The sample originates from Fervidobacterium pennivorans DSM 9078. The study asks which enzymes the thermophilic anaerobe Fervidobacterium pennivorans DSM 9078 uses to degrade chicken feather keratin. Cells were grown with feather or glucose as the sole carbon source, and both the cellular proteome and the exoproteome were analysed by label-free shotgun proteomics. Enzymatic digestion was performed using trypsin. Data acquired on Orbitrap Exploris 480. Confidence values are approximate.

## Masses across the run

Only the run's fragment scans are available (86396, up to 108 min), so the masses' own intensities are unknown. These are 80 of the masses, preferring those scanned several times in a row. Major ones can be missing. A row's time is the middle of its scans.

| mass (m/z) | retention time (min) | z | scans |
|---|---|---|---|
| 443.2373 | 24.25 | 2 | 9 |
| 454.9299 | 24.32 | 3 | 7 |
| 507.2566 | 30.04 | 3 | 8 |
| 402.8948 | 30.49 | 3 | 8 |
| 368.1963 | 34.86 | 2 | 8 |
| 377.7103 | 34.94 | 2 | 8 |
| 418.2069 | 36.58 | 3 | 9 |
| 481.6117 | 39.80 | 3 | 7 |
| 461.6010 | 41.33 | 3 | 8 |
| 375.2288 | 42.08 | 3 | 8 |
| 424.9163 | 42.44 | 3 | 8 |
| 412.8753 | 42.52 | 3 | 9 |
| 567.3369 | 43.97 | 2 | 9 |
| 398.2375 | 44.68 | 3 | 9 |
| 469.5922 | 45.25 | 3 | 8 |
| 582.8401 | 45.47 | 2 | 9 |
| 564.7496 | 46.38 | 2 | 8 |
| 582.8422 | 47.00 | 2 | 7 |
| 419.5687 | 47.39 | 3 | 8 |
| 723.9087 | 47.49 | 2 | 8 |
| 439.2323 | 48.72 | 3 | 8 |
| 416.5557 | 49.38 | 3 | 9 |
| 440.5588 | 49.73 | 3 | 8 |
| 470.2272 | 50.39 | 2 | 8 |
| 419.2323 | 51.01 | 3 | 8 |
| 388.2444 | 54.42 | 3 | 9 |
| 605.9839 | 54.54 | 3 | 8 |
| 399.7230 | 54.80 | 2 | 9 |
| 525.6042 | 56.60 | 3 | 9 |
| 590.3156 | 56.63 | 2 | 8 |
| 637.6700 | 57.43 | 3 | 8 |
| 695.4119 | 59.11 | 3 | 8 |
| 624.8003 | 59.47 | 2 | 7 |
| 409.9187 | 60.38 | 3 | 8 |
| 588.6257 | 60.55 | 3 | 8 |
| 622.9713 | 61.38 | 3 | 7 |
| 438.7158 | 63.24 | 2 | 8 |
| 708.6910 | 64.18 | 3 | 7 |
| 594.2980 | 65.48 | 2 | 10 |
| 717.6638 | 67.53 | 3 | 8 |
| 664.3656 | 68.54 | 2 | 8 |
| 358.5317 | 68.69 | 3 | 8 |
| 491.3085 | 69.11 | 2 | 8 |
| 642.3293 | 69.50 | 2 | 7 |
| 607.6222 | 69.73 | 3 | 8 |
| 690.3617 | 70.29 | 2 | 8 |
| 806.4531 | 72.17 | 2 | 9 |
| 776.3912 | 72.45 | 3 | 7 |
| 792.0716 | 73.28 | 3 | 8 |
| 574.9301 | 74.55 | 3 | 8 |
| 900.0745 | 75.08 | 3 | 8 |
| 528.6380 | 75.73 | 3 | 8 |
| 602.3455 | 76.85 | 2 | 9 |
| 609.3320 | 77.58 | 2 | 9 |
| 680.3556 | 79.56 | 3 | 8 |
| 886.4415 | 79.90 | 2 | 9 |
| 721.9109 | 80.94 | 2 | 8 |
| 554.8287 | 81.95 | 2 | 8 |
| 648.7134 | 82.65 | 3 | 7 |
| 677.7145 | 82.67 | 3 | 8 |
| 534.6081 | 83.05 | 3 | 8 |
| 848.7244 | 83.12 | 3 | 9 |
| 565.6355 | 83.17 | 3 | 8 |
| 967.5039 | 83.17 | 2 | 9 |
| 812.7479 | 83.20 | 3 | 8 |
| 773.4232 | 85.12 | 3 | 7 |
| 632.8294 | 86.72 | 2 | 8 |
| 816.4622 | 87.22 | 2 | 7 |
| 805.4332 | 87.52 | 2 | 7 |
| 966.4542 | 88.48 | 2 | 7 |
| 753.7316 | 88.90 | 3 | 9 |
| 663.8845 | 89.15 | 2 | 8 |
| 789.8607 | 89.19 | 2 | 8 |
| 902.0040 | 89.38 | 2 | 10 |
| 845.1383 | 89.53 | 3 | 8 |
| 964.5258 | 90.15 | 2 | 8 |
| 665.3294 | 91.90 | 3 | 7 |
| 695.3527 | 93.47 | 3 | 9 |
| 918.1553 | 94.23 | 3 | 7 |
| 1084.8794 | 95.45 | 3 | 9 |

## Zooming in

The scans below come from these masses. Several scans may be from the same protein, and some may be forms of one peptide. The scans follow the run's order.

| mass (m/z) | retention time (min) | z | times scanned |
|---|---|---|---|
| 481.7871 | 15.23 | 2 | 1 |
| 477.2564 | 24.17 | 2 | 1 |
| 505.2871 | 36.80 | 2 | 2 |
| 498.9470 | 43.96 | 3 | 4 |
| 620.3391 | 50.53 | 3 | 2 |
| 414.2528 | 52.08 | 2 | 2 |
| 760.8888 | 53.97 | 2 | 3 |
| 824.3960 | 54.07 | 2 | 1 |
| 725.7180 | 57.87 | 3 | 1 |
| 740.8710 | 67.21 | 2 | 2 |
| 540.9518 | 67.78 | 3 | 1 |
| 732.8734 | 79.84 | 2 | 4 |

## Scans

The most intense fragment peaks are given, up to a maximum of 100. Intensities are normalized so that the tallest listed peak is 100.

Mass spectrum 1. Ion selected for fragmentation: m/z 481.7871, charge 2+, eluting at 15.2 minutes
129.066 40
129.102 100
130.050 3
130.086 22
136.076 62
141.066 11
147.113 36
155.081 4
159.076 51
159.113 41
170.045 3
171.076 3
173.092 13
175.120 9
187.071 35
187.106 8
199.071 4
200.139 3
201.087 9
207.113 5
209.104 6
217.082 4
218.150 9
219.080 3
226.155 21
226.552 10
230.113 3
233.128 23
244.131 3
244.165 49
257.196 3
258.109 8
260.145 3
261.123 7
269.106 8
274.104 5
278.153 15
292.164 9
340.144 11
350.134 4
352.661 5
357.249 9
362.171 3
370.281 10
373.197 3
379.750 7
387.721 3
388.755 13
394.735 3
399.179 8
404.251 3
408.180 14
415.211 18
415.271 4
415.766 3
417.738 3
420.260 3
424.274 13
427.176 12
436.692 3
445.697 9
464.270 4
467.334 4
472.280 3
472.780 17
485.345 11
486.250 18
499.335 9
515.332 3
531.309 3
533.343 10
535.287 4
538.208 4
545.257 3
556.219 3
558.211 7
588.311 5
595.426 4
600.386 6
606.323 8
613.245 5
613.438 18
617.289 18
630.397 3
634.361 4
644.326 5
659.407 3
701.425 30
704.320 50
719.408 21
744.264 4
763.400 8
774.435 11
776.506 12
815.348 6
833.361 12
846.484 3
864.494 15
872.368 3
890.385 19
Candidate peptides: {"DAYKKLPK": "99%"}
From: PDZ domain-containing protein (Ferpe_0387, H9UAI4)
Fragment assignments: y1-H2O = 129.102 | y1-NH3 = 130.086 | Y immonium = 136.076 | y1 = 147.113 | a2 = 159.076 | b2 = 187.071 | y2-H2O = 226.155 | y2 = 244.165 | b3 = 350.134 | y3 = 357.249 | int KKL = 370.281 | y6^2 = 388.755 | int YKK = 420.260 | y7^2 = 424.274 | y4-H2O = 467.334 | parent-H2O^2 = 472.780 | y4 = 485.345 | int YKKL = 533.343 | b5-H2O = 588.311 | b5 = 606.323 | y5 = 613.438 | b6 = 719.408 | y6 = 776.506
Likely interfering peptide: SVDKDVVAK [z=2] - b2 = 187.106 | y2 = 218.150 | y5 = 531.309 | b5 = 545.257 | b6 = 644.326 | y6 = 659.407 | y7 = 774.435

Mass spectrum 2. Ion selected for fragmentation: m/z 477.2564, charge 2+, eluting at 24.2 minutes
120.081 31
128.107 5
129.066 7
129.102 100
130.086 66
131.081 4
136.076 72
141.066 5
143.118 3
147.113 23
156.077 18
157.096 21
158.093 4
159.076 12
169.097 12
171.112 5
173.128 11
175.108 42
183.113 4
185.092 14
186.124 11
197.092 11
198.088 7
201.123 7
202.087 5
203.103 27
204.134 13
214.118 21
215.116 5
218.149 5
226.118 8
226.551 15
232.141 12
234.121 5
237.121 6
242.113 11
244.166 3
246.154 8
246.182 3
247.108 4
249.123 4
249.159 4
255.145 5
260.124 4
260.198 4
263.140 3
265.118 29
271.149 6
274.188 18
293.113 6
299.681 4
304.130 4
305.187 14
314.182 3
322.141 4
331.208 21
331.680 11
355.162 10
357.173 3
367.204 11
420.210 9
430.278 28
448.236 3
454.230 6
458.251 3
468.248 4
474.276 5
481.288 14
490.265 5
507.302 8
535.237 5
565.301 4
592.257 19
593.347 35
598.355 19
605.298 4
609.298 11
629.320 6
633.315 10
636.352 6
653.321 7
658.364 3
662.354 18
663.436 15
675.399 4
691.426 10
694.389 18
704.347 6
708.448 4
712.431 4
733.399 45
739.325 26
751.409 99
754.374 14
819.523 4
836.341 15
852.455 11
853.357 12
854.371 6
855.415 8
Candidate peptides: {"TTGTYVVGR": "99%"}
From: PDZ domain-containing protein (Ferpe_0387, H9UAI4)
Fragment assignments: Y immonium = 136.076 | y1-NH3 = 158.093 | a2 = 175.108 | b2-H2O = 185.092 | b2 = 203.103 | y2-NH3 = 215.116 | y2 = 232.141 | b3-H2O = 242.113 | b3 = 260.124 | int GTY-H2O = 304.130 | y3-NH3 = 314.182 | int GTY = 322.141 | y3 = 331.208 | y7-H2O^2 = 367.204 | y4 = 430.278 | parent-H2O^2 = 468.248 | b6-H2O = 605.298 | y6 = 694.389 | y7-H2O = 733.399 | y7 = 751.409 | y8 = 852.455

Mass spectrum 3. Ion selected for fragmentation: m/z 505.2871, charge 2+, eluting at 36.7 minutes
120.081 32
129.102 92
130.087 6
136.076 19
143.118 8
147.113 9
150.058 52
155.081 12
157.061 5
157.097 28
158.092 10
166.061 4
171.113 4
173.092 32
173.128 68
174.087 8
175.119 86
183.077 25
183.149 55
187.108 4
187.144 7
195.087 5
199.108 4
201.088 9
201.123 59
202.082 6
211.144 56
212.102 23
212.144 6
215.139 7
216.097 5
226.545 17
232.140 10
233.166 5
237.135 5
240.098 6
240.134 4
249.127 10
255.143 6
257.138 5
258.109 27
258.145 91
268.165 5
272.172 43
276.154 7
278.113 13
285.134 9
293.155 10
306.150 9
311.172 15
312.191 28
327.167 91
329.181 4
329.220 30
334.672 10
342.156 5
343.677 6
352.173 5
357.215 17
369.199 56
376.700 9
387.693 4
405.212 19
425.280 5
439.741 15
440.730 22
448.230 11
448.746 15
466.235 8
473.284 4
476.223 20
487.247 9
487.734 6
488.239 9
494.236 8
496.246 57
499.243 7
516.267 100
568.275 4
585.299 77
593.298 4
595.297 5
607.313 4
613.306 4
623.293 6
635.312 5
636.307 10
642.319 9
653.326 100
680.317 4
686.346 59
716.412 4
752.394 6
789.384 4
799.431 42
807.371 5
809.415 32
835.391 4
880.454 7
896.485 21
Candidate peptides: {"IPLTPSEPR": "99%"}
From: PDZ domain-containing protein (Ferpe_0387, H9UAI4)
Fragment assignments: y1-NH3 = 158.092 | y1 = 175.119 | a2 = 183.149 | b2 = 211.144 | y2-NH3 = 255.143 | y2 = 272.172 | y5^2 = 293.155 | int PLT = 312.191 | y6-H2O^2 = 334.672 | y6^2 = 343.677 | b4 = 425.280 | y8-H2O^2 = 439.741 | y8^2 = 448.746 | y5-NH3 = 568.275 | y5 = 585.299 | y6 = 686.346 | y7 = 799.431 | y8 = 896.485

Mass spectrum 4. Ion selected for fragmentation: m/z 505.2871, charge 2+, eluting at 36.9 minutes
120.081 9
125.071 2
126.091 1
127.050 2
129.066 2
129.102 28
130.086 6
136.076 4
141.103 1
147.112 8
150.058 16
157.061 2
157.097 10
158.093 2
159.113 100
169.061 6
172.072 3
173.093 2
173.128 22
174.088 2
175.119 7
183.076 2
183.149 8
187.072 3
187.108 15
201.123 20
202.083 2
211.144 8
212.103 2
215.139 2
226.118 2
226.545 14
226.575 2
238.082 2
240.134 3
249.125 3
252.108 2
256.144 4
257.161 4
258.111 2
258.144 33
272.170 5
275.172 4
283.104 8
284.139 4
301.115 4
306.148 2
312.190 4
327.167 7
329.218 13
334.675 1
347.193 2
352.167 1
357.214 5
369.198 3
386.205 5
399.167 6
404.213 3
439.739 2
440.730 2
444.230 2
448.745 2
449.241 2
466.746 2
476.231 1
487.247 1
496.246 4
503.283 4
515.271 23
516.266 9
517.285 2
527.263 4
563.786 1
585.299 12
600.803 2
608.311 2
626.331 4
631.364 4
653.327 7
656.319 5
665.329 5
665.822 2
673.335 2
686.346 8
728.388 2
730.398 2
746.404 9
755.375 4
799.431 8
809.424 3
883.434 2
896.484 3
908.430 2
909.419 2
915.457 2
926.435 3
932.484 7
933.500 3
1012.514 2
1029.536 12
Same precursor as scan 3 and at about the same time. The peaks in common include scan 3's b2, y1, y2, y5, y6, y7, y8 and y8^2.
Candidate peptides: {"IPLTPSEPR": "85%", "something else": "15%"}
From: PDZ domain-containing protein (Ferpe_0387, H9UAI4)
Fragment assignments: y1-NH3 = 158.093 | y1 = 175.119 | a2 = 183.149 | b2 = 211.144 | y2 = 272.170 | y6-H2O^2 = 334.675 | y8-H2O^2 = 439.739 | y8^2 = 448.745 | y5 = 585.299 | y6 = 686.346 | y7 = 799.431 | y8 = 896.484

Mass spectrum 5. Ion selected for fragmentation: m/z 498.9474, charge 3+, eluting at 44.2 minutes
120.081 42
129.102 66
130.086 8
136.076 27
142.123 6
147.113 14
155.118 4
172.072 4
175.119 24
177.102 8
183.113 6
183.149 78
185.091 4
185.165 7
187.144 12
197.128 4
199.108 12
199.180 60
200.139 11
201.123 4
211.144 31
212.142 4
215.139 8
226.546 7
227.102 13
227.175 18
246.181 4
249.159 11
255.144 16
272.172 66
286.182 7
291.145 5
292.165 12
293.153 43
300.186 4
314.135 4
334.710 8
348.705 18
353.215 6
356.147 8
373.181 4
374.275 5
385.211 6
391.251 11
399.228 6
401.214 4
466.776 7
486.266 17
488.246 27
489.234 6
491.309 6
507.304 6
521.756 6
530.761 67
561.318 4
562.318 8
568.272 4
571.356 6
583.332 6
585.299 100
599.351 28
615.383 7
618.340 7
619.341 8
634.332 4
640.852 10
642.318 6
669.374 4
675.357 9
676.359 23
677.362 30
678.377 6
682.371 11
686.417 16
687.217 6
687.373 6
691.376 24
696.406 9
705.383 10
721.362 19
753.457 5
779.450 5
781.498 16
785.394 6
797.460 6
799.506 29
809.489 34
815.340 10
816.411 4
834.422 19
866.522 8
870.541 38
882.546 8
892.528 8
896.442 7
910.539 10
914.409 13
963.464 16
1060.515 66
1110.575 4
Relative to scan 3, the neutral mass is about 485.26 Da heavier. Shared peaks include that scan's y1, y2, y5 and y5^2. Moved by the same mass, divided by the ion's charge: that scan's b2 to 696.406 (b6 here), b4 to 910.539 (b8 here), y8^2 to 691.376 (y12^2 here).
Candidate peptides: {"ITDRIPLTPSEPR": "99%"}
From: PDZ domain-containing protein (Ferpe_0387, H9UAI4)
Fragment assignments: y1 = 175.119 | a2 = 187.144 | b2-H2O = 197.128 | b2 = 215.139 | y2-NH3 = 255.144 | y2 = 272.172 | y5^2 = 293.153 | int PSE = 314.135 | b6^2 = 348.705 | int TDR = 373.181 | y3 = 401.214 | b4 = 486.266 | y4 = 488.246 | y5-NH3 = 568.272 | a5 = 571.356 | y10^2 = 583.332 | y5 = 585.299 | b5 = 599.351 | y11^2 = 640.852 | y12-H2O^2 = 682.371 | y12^2 = 691.376 | b6 = 696.406 | a7 = 781.498 | b7 = 809.489 | a8 = 882.546 | b8-H2O = 892.528 | b8 = 910.539
Likely interfering peptide: KAIADILVR [z=2] - b2 = 200.139 | y5 = 615.383 | y6 = 686.417 | y7 = 799.506 | y8 = 870.541

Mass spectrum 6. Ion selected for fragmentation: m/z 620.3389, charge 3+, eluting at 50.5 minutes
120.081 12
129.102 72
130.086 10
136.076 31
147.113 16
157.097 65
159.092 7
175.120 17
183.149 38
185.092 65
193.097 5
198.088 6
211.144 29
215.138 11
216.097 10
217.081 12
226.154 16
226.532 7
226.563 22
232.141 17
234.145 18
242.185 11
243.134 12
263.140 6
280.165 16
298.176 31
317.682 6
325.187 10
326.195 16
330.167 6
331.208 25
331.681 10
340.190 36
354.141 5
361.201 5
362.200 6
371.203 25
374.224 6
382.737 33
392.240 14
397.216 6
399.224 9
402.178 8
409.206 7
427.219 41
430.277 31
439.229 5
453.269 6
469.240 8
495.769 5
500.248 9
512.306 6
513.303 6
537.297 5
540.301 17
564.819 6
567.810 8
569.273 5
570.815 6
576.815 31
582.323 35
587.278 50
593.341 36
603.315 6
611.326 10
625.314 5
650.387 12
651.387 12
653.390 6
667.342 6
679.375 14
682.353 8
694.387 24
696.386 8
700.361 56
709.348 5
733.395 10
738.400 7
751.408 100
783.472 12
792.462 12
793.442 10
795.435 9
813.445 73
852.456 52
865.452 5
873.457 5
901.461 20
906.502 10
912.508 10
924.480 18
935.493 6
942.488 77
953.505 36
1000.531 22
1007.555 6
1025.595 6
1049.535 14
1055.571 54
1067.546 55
Relative to scan 2, this peptide measures about 905.50 Da heavier. Shared peaks include that scan's y2, y3, y4, y6, y7 and y8.
Candidate peptides: {"LPKENPLNTTGTYVVGR": "99%"}
From: PDZ domain-containing protein (Ferpe_0387, H9UAI4)
Fragment assignments: Y immonium = 136.076 | y1 = 175.120 | a2 = 183.149 | b2 = 211.144 | y2 = 232.141 | int NPL = 325.187 | y3 = 331.208 | b6-NH3^2 = 331.681 | b6^2 = 340.190 | y4 = 430.277 | int NPLN = 439.229 | int PKEN = 469.240 | b9-NH3^2 = 495.769 | b5 = 582.323 | y5 = 593.341 | b6 = 679.375 | y6 = 694.387 | y7-H2O = 733.395 | y7 = 751.408 | b7 = 792.462 | y8 = 852.456 | y16^2 = 873.457 | b8 = 906.502 | y9-H2O = 935.493 | y9 = 953.505 | b9 = 1007.555 | y10-H2O = 1049.535 | y10 = 1067.546

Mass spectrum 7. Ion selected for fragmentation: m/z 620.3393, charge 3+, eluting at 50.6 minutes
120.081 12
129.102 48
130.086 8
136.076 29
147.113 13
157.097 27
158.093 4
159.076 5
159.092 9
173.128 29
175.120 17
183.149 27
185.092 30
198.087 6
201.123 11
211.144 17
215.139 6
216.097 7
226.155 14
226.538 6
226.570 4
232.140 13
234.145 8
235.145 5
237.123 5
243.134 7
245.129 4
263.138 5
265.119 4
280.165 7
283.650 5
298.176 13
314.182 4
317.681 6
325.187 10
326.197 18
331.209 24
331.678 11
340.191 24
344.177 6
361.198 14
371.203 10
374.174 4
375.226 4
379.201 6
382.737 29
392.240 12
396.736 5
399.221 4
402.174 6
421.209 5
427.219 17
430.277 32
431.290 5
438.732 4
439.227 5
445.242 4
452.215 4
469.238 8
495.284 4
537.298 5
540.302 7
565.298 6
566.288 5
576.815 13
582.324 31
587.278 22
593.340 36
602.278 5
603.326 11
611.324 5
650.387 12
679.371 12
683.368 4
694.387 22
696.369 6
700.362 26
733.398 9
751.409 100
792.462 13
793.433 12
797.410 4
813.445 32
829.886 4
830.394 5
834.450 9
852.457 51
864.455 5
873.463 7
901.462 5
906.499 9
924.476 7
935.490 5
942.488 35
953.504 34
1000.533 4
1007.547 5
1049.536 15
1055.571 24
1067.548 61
The same precursor as scan 6 and at about the same time. Shared peaks include that scan's y4, y5, y6, y7, y8, y9, y10 and y16^2.
Candidate peptides: {"LPKENPLNTTGTYVVGR": "99%"}
From: PDZ domain-containing protein (Ferpe_0387, H9UAI4)
Fragment assignments: int VG-CO = 129.102 | Y immonium = 136.076 | int VG = 157.097 | y1-NH3 = 158.093 | int TG = 159.076 | y1 = 175.120 | a2 = 183.149 | int NT-H2O = 198.087 | b2 = 211.144 | int NT = 216.097 | int PK = 226.155 | y2 = 232.140 | int YV-CO = 235.145 | int TY-CO = 237.123 | int YV = 263.138 | int TY = 265.119 | y3-NH3 = 314.182 | int NPL = 325.187 | y3 = 331.209 | b6-NH3^2 = 331.678 | b6^2 = 340.191 | b7^2 = 396.736 | int GTYV = 421.209 | y4 = 430.277 | int NPLN = 439.227 | b8-NH3^2 = 445.242 | int PKEN = 469.238 | b5-NH3 = 565.298 | b5 = 582.324 | y5 = 593.340 | b6 = 679.371 | y6 = 694.387 | y13^2 = 696.369 | y7-H2O = 733.398 | y7 = 751.409 | b7 = 792.462 | y8-H2O = 834.450 | y8 = 852.457 | y16-H2O^2 = 864.455 | y16^2 = 873.463 | b8 = 906.499 | y9-H2O = 935.490 | y9 = 953.504 | b9 = 1007.547 | y10-H2O = 1049.536 | y10 = 1067.548

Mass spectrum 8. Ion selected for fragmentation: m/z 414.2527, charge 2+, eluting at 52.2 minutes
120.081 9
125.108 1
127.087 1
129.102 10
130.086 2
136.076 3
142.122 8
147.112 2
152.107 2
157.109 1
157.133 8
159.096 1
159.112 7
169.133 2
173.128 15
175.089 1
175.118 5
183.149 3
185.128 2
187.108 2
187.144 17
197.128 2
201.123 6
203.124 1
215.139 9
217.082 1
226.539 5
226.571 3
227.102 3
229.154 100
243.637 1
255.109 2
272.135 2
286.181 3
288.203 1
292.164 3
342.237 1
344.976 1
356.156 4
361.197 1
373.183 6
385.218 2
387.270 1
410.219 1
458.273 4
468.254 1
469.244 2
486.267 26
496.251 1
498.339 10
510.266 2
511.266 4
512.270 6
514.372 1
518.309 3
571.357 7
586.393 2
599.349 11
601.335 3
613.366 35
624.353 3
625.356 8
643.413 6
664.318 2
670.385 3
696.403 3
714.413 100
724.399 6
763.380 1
Against scan 5, the neutral mass is about 667.33 Da lighter. The peaks in common include that scan's b2, b4, b5 and b6.
Candidate peptides: {"ITDRIPL": "99%"}
From: PDZ domain-containing protein (Ferpe_0387, H9UAI4)
Fragment assignments: a2 = 187.144 | b2-H2O = 197.128 | b2 = 215.139 | int TD = 217.082 | y2 = 229.154 | b4^2 = 243.637 | int DR = 272.135 | y3 = 342.237 | int TDR = 373.183 | int DRI = 385.218 | a4 = 458.273 | b4-H2O = 468.254 | b4-NH3 = 469.244 | b4 = 486.267 | y4 = 498.339 | a5 = 571.357 | b5 = 599.349 | y5 = 613.366 | b6 = 696.403 | y6 = 714.413

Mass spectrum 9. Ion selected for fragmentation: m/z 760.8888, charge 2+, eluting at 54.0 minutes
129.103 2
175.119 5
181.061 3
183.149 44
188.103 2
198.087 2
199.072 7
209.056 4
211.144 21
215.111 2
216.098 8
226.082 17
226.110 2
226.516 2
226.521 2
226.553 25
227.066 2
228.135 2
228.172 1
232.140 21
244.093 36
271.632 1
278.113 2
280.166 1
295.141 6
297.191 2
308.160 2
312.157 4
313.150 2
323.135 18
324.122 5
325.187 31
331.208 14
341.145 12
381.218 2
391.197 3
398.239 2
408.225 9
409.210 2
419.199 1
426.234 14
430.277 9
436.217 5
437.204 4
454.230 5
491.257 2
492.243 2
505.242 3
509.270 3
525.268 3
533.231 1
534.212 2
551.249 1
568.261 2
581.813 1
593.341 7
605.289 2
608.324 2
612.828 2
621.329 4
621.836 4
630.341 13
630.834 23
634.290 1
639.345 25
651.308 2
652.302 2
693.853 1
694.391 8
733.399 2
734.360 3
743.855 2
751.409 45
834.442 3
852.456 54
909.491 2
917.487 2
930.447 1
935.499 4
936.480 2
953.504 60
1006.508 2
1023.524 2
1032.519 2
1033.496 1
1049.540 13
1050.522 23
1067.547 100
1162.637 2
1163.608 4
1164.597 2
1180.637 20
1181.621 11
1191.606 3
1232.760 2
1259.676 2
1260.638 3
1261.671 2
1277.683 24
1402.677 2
Relative to scan 6, the neutral mass is about 338.23 Da lighter. The peaks in common include that scan's y3, y4, y5, y6, y7, y8, y9 and y10. Shifted by that mass: that scan's b5 to 244.093 (b2 here), b6 to 341.145 (b3 here), b7 to 454.230 (b4 here).
Candidate peptides: {"ENPLNTTGTYVVGR": "99%"}
From: PDZ domain-containing protein (Ferpe_0387, H9UAI4)
Fragment assignments: y1 = 175.119 | int PL-CO = 183.149 | int PL = 211.144 | y2-NH3 = 215.111 | a2 = 216.098 | b2-H2O = 226.082 | b2-NH3 = 227.066 | int LN = 228.135 | y2 = 232.140 | b2 = 244.093 | a3 = 313.150 | b3-H2O = 323.135 | b3-NH3 = 324.122 | int NPL = 325.187 | y3 = 331.208 | b3 = 341.145 | a4 = 426.234 | y4 = 430.277 | b4-H2O = 436.217 | b4-NH3 = 437.204 | b4 = 454.230 | y10-H2O^2 = 525.268 | b5-NH3 = 551.249 | y11-H2O^2 = 581.813 | y5 = 593.341 | y12-H2O^2 = 630.341 | y12-NH3^2 = 630.834 | y12^2 = 639.345 | b6-H2O = 651.308 | y6 = 694.391 | y7-H2O = 733.399 | y7 = 751.409 | y8-H2O = 834.442 | y8 = 852.456 | y9-H2O = 935.499 | y9-NH3 = 936.480 | y9 = 953.504 | y10-H2O = 1049.540 | y10-NH3 = 1050.522 | y10 = 1067.547 | y11-NH3 = 1163.608 | y11 = 1180.637 | y12-H2O = 1259.676 | y12 = 1277.683

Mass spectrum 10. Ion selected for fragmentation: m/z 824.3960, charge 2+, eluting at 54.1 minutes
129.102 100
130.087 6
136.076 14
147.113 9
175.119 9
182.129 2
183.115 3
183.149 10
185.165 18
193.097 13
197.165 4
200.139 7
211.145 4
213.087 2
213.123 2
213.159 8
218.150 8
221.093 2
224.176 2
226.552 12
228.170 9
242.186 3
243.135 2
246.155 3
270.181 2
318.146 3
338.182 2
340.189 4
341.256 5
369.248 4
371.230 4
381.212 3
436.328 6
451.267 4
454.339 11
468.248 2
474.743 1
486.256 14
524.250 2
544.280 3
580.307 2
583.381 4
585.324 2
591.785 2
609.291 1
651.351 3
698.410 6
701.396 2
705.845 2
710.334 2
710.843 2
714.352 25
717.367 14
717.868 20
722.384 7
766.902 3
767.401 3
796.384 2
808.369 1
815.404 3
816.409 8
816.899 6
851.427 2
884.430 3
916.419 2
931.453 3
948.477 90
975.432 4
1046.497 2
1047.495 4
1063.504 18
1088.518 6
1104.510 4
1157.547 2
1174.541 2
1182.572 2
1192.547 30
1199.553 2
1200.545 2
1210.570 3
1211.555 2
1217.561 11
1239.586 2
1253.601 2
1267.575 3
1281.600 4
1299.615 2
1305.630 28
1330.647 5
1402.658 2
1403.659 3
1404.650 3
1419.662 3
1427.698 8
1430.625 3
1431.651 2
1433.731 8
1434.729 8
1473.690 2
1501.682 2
Candidate peptides: {"GYPIELC[Carbamidomethyl]RDYYAK": "99%"}
From: PDZ domain-containing protein (Ferpe_0387, H9UAI4)
Fragment assignments: y1-H2O = 129.102 | y1-NH3 = 130.087 | Y immonium = 136.076 | y1 = 147.113 | a2 = 193.097 | y2-H2O = 200.139 | y2 = 218.150 | b2 = 221.093 | b3 = 318.146 | y3 = 381.212 | y4 = 544.280 | y9^2 = 609.291 | y11-NH3^2 = 705.845 | y11^2 = 714.352 | y6 = 815.404 | y7 = 975.432 | y8 = 1088.518 | b9 = 1104.510 | y9-H2O = 1199.553 | y9-NH3 = 1200.545 | y9 = 1217.561 | a10 = 1239.586 | b10 = 1267.575 | y10 = 1330.647 | y11 = 1427.698 | b11 = 1430.625 | a12 = 1473.690 | b12 = 1501.682

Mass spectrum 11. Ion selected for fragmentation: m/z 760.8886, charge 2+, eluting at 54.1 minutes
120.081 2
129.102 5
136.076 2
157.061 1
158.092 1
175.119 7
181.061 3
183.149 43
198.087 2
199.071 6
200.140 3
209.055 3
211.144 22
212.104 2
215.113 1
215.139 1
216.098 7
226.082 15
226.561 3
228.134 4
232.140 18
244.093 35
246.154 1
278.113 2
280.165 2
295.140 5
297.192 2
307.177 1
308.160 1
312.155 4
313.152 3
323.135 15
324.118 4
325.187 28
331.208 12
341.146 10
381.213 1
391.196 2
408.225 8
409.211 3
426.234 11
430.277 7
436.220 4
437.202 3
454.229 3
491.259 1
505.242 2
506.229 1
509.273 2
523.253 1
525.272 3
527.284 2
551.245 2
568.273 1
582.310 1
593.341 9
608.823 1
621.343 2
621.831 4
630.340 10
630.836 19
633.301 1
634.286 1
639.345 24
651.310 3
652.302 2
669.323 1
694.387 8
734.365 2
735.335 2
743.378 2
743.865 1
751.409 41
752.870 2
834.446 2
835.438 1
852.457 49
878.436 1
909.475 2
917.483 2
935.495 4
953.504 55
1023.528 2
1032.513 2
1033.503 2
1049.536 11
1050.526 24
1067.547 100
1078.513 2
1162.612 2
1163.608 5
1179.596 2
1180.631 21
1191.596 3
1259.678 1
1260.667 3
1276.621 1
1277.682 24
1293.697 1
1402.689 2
The same precursor as scan 9 and at about the same time. Shared peaks include scan 9's y6, y7, y8, y9, y10, y11, y12 and y12^2.
Candidate peptides: {"ENPLNTTGTYVVGR": "99%"}
From: PDZ domain-containing protein (Ferpe_0387, H9UAI4)
Fragment assignments: Y immonium = 136.076 | y1-NH3 = 158.092 | y1 = 175.119 | int PL-CO = 183.149 | int LN-CO = 200.140 | int PL = 211.144 | int NP = 212.104 | y2-NH3 = 215.113 | a2 = 216.098 | b2-H2O = 226.082 | int LN = 228.134 | y2 = 232.140 | b2 = 244.093 | a3 = 313.152 | b3-H2O = 323.135 | b3-NH3 = 324.118 | int NPL = 325.187 | y3 = 331.208 | b3 = 341.146 | a4 = 426.234 | y4 = 430.277 | b4-H2O = 436.220 | b4-NH3 = 437.202 | b4 = 454.229 | y10-H2O^2 = 525.272 | int PLNTT = 527.284 | b5-NH3 = 551.245 | b5 = 568.273 | y11-NH3^2 = 582.310 | y5 = 593.341 | y12-H2O^2 = 630.340 | y12-NH3^2 = 630.836 | y12^2 = 639.345 | b6-H2O = 651.310 | b6 = 669.323 | y6 = 694.387 | y7 = 751.409 | y8-H2O = 834.446 | y8 = 852.457 | y9-H2O = 935.495 | y9 = 953.504 | y10-H2O = 1049.536 | y10-NH3 = 1050.526 | y10 = 1067.547 | y11-H2O = 1162.612 | y11-NH3 = 1163.608 | y11 = 1180.631 | y12-H2O = 1259.678 | y12-NH3 = 1260.667 | y12 = 1277.682

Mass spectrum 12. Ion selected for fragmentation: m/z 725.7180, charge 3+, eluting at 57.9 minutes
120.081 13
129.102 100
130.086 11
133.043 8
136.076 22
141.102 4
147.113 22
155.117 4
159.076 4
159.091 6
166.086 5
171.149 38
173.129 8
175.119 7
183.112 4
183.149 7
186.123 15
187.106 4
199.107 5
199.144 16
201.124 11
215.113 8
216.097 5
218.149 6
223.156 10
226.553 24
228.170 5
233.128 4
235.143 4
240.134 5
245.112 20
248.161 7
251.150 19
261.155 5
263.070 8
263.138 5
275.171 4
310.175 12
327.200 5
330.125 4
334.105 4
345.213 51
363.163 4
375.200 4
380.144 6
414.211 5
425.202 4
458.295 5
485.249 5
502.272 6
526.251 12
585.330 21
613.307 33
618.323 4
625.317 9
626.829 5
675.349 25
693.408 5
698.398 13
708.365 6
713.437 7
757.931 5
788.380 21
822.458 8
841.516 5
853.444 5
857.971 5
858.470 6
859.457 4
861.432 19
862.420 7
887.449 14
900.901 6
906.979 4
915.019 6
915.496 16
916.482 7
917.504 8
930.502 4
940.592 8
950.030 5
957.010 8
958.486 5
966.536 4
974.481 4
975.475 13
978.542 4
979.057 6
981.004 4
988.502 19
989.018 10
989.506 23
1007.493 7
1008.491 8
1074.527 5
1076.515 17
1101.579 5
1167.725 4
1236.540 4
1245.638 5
Candidate peptides: {"VVM[Oxidation]DAEEAFNIVKKPLNNK": "99%"}
From: PDZ domain-containing protein (Ferpe_0387, H9UAI4)
Fragment assignments: F immonium = 120.081 | y1-H2O = 129.102 | y1-NH3 = 130.086 | y1 = 147.113 | a2 = 171.149 | b2 = 199.144 | y2 = 261.155 | int NIV = 327.200 | int M[Oxidation]DA = 334.105 | y3 = 375.200 | y5 = 585.330 | y12^2 = 693.408 | y6 = 713.437 | y13^2 = 757.931 | y14^2 = 822.458 | y7 = 841.516 | y15^2 = 857.971 | y15^2+i = 858.470 | y16-NH3^2 = 906.979 | y16^2 = 915.496 | y8 = 940.592 | y17-CH4SO^2 = 957.010 | y17^2 = 989.018 | y10 = 1167.725

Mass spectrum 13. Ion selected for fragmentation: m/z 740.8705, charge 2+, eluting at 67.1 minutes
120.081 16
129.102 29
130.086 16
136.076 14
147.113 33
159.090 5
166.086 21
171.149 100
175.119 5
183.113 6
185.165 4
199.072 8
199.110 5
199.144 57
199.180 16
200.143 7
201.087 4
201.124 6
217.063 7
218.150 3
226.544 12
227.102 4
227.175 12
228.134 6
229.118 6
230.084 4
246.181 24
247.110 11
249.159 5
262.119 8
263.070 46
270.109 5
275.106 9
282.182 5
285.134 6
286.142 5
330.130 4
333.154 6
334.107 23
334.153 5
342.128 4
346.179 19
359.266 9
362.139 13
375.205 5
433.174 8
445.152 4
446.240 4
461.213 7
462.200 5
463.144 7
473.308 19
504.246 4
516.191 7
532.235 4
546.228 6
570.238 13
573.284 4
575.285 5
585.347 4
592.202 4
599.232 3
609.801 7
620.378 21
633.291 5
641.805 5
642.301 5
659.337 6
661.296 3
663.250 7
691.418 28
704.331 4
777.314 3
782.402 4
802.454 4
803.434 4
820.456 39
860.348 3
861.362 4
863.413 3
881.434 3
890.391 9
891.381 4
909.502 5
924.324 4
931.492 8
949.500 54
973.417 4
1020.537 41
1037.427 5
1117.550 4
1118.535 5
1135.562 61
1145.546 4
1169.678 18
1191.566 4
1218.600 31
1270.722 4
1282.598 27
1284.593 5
Relative to scan 12, this peptide measures about 694.41 Da lighter. Recurring here: scan 12's b2 and y1. Moved by the same mass, divided by the ion's charge: scan 12's y8 to 246.181 (y2 here), y10 to 473.308 (y4 here), y17^2 to 641.805 (y11^2 here).
Candidate peptides: {"VVM[Oxidation]DAEEAFNIVK": "99%"}
From: PDZ domain-containing protein (Ferpe_0387, H9UAI4)
Fragment assignments: F immonium = 120.081 | y1-H2O = 129.102 | y1-NH3 = 130.086 | y1 = 147.113 | a2 = 171.149 | b2 = 199.144 | int AE = 201.087 | int NI = 228.134 | y2 = 246.181 | int VM[Oxidation] = 247.110 | int FN = 262.119 | int M[Oxidation]D = 263.070 | b3-CH4SO = 282.182 | int AEE = 330.130 | int AFN = 333.154 | int M[Oxidation]DA = 334.107 | b3 = 346.179 | y3 = 359.266 | int VM[Oxidation]D = 362.139 | int FNI = 375.205 | int VM[Oxidation]DA = 433.174 | int AFNI = 446.240 | int EAFN = 462.200 | y4 = 473.308 | y11-CH4SO^2 = 609.801 | y5 = 620.378 | y11-NH3^2 = 633.291 | y11^2 = 641.805 | y11^2+i = 642.301 | y6 = 691.418 | y7-NH3 = 803.434 | y7 = 820.456 | b8 = 861.362 | y8-H2O = 931.492 | y8 = 949.500 | y9 = 1020.537 | y10-H2O = 1117.550 | y10-NH3 = 1118.535 | y10 = 1135.562 | y11-CH4SO = 1218.600 | y11 = 1282.598

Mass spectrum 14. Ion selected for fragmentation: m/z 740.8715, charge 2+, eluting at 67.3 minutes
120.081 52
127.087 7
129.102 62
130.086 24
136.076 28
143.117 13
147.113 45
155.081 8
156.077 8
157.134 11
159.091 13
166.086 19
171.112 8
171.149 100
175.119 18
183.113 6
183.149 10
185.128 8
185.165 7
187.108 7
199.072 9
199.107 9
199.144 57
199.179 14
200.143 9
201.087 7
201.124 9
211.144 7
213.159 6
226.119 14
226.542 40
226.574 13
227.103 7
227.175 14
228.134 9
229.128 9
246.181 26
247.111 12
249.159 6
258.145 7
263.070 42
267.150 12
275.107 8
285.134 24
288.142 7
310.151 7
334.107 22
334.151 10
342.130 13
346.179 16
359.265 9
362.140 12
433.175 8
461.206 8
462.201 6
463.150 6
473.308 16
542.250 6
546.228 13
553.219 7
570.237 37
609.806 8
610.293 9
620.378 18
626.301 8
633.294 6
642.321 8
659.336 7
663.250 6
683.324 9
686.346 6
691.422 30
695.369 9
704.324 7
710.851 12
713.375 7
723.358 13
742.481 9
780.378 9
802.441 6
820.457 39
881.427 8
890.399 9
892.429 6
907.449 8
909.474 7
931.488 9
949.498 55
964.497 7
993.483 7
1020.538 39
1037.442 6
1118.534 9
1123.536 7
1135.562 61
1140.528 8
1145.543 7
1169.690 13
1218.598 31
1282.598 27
Same precursor as scan 13 and at about the same time. Shared peaks include that scan's y3, y4, y5, y7, y8, y9, y10 and y11.
Candidate peptides: {"VVM[Oxidation]DAEEAFNIVK": "99%"}
From: PDZ domain-containing protein (Ferpe_0387, H9UAI4)
Fragment assignments: F immonium = 120.081 | y1-H2O = 129.102 | y1-NH3 = 130.086 | y1 = 147.113 | a2 = 171.149 | int IV-CO = 185.165 | b2 = 199.144 | int AE = 201.087 | int IV = 213.159 | int NI = 228.134 | y2 = 246.181 | int VM[Oxidation] = 247.111 | int M[Oxidation]D = 263.070 | int M[Oxidation]DA = 334.107 | b3 = 346.179 | y3 = 359.265 | int VM[Oxidation]D = 362.140 | int VM[Oxidation]DA = 433.175 | b4 = 461.206 | int EAFN = 462.201 | int M[Oxidation]DAE = 463.150 | y4 = 473.308 | y5 = 620.378 | y11-NH3^2 = 633.294 | y7-H2O = 802.441 | y7 = 820.457 | y8-H2O = 931.488 | y8 = 949.498 | y9 = 1020.538 | y10-NH3 = 1118.534 | y10 = 1135.562 | y11-CH4SO = 1218.598 | y11 = 1282.598

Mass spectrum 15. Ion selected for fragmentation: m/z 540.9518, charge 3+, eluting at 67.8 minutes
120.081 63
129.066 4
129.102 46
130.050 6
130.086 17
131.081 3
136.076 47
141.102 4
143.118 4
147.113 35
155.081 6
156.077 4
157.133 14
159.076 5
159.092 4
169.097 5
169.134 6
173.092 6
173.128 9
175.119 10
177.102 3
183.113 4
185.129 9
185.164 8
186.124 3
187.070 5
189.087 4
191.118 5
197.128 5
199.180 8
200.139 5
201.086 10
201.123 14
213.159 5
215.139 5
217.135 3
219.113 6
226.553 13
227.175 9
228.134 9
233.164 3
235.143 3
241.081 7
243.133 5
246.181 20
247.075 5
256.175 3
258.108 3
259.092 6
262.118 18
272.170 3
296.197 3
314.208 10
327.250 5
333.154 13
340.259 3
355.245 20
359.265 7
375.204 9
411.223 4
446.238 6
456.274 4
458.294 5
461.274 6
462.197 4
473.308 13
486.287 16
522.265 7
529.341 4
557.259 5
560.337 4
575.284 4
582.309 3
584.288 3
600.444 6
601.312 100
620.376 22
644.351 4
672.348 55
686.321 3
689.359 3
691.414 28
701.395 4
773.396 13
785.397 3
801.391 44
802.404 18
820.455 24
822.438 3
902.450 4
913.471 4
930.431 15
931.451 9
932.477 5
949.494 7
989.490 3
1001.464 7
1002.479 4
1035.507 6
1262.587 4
Relative to scan 14, the neutral mass is about 140.11 Da heavier. The peaks in common include that scan's y1, y2, y3, y4, y5, y7 and y8. Moved by the same mass: scan 14's b3 to 486.287 (b4 here), b4 to 601.312 (b5 here).
Candidate peptides: {"RVVMDAEEAFNIVK": "99%"}
From: PDZ domain-containing protein (Ferpe_0387, H9UAI4)
Fragment assignments: b2-NH3^2 = 120.081 | y1-H2O = 129.102 | y1-NH3 = 130.086 | y1 = 147.113 | int DA-CO = 159.076 | int AE-CO = 173.092 | int IV-CO = 185.164 | int DA = 187.070 | int AF-CO = 191.118 | int NI-CO = 200.139 | int AE = 201.086 | int IV = 213.159 | int AF = 219.113 | int NI = 228.134 | int EE-H2O = 241.081 | y2 = 246.181 | int MD = 247.075 | b2 = 256.175 | int EE = 259.092 | int FN = 262.118 | a3 = 327.250 | int AFN = 333.154 | b3 = 355.245 | y3 = 359.265 | int FNI = 375.204 | int AFNI = 446.238 | int EAFN = 462.197 | y4 = 473.308 | b4 = 486.287 | b5-NH3 = 584.288 | b5 = 601.312 | y5 = 620.376 | a6 = 644.351 | b6 = 672.348 | y6 = 691.414 | a7 = 773.396 | b7 = 801.391 | y7 = 820.455 | b8 = 930.431 | y8-NH3 = 932.477 | y8 = 949.494 | b9 = 1001.464 | b11 = 1262.587

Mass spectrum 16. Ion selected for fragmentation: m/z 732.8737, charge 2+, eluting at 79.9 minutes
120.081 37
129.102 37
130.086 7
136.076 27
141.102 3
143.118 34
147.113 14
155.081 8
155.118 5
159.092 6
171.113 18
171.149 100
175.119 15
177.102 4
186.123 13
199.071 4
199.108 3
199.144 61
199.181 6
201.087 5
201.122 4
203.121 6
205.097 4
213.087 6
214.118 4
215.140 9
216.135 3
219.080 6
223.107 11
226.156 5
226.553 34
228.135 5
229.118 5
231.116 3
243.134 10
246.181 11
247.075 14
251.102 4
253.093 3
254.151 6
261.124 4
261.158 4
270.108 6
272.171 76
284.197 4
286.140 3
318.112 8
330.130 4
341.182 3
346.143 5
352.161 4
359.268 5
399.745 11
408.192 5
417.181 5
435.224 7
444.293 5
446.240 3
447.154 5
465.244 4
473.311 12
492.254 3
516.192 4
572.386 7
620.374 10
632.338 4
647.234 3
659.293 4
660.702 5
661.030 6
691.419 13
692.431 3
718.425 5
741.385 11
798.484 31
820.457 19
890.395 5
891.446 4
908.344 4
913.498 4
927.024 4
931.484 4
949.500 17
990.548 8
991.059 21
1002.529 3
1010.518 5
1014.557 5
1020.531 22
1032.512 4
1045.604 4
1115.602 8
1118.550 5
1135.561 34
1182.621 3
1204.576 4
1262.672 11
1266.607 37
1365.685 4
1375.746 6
Relative to scan 13, the neutral mass is about 15.99 Da lighter. The peaks in common include scan 13's y3, y4, y5, y6, y7, y8, y9 and y10. Shifted by that mass: scan 13's y11 to 1266.607.
Candidate peptides: {"VVMDAEEAFNIVK": "99%"}
From: PDZ domain-containing protein (Ferpe_0387, H9UAI4)
Fragment assignments: F immonium = 120.081 | y1-H2O = 129.102 | y1-NH3 = 130.086 | y1 = 147.113 | a2 = 171.149 | b2 = 199.144 | y2 = 246.181 | int MDA = 318.112 | int AEE = 330.130 | int VMD = 346.143 | y3 = 359.268 | int VMDA = 417.181 | int AFNI = 446.240 | int MDAE = 447.154 | y4 = 473.311 | y5 = 620.374 | y6 = 691.419 | y7 = 820.457 | y8-H2O = 931.484 | y8 = 949.500 | y9-H2O = 1002.529 | y9 = 1020.531 | y10-NH3 = 1118.550 | y10 = 1135.561 | y11 = 1266.607 | y12 = 1365.685

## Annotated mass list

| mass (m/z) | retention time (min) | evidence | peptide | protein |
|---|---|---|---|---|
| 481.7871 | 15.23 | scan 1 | DAYKKLPK | PDZ domain-containing protein (H9UAI4) |
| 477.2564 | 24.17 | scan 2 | TTGTYVVGR | PDZ domain-containing protein (H9UAI4) |
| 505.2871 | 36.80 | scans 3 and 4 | IPLTPSEPR | PDZ domain-containing protein (H9UAI4) |
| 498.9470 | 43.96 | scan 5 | ITDRIPLTPSEPR | PDZ domain-containing protein (H9UAI4) |
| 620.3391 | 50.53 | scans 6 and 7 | LPKENPLNTTGTYVVGR | PDZ domain-containing protein (H9UAI4) |
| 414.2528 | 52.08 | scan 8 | ITDRIPL | PDZ domain-containing protein (H9UAI4) |
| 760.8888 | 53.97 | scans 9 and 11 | ENPLNTTGTYVVGR | PDZ domain-containing protein (H9UAI4) |
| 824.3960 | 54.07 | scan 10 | GYPIELC[Carbamidomethyl]RDYYAK | PDZ domain-containing protein (H9UAI4) |
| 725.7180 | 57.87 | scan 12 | VVM[Oxidation]DAEEAFNIVKKPLNNK | PDZ domain-containing protein (H9UAI4) |
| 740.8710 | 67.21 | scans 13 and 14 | VVM[Oxidation]DAEEAFNIVK | PDZ domain-containing protein (H9UAI4) |
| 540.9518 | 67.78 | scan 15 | RVVMDAEEAFNIVK | PDZ domain-containing protein (H9UAI4) |
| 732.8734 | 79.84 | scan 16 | VVMDAEEAFNIVK | PDZ domain-containing protein (H9UAI4) |

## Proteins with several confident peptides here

- Scans 1, 2, 3, 4, 5, 6, 7, 8, 9, 10, 11, 12, 13, 14, 15 and 16: 11 peptides of PDZ domain-containing protein (Ferpe_0387, H9UAI4). These scans cover residues 469-503, 511-523 and 529-548 of its 643 residues.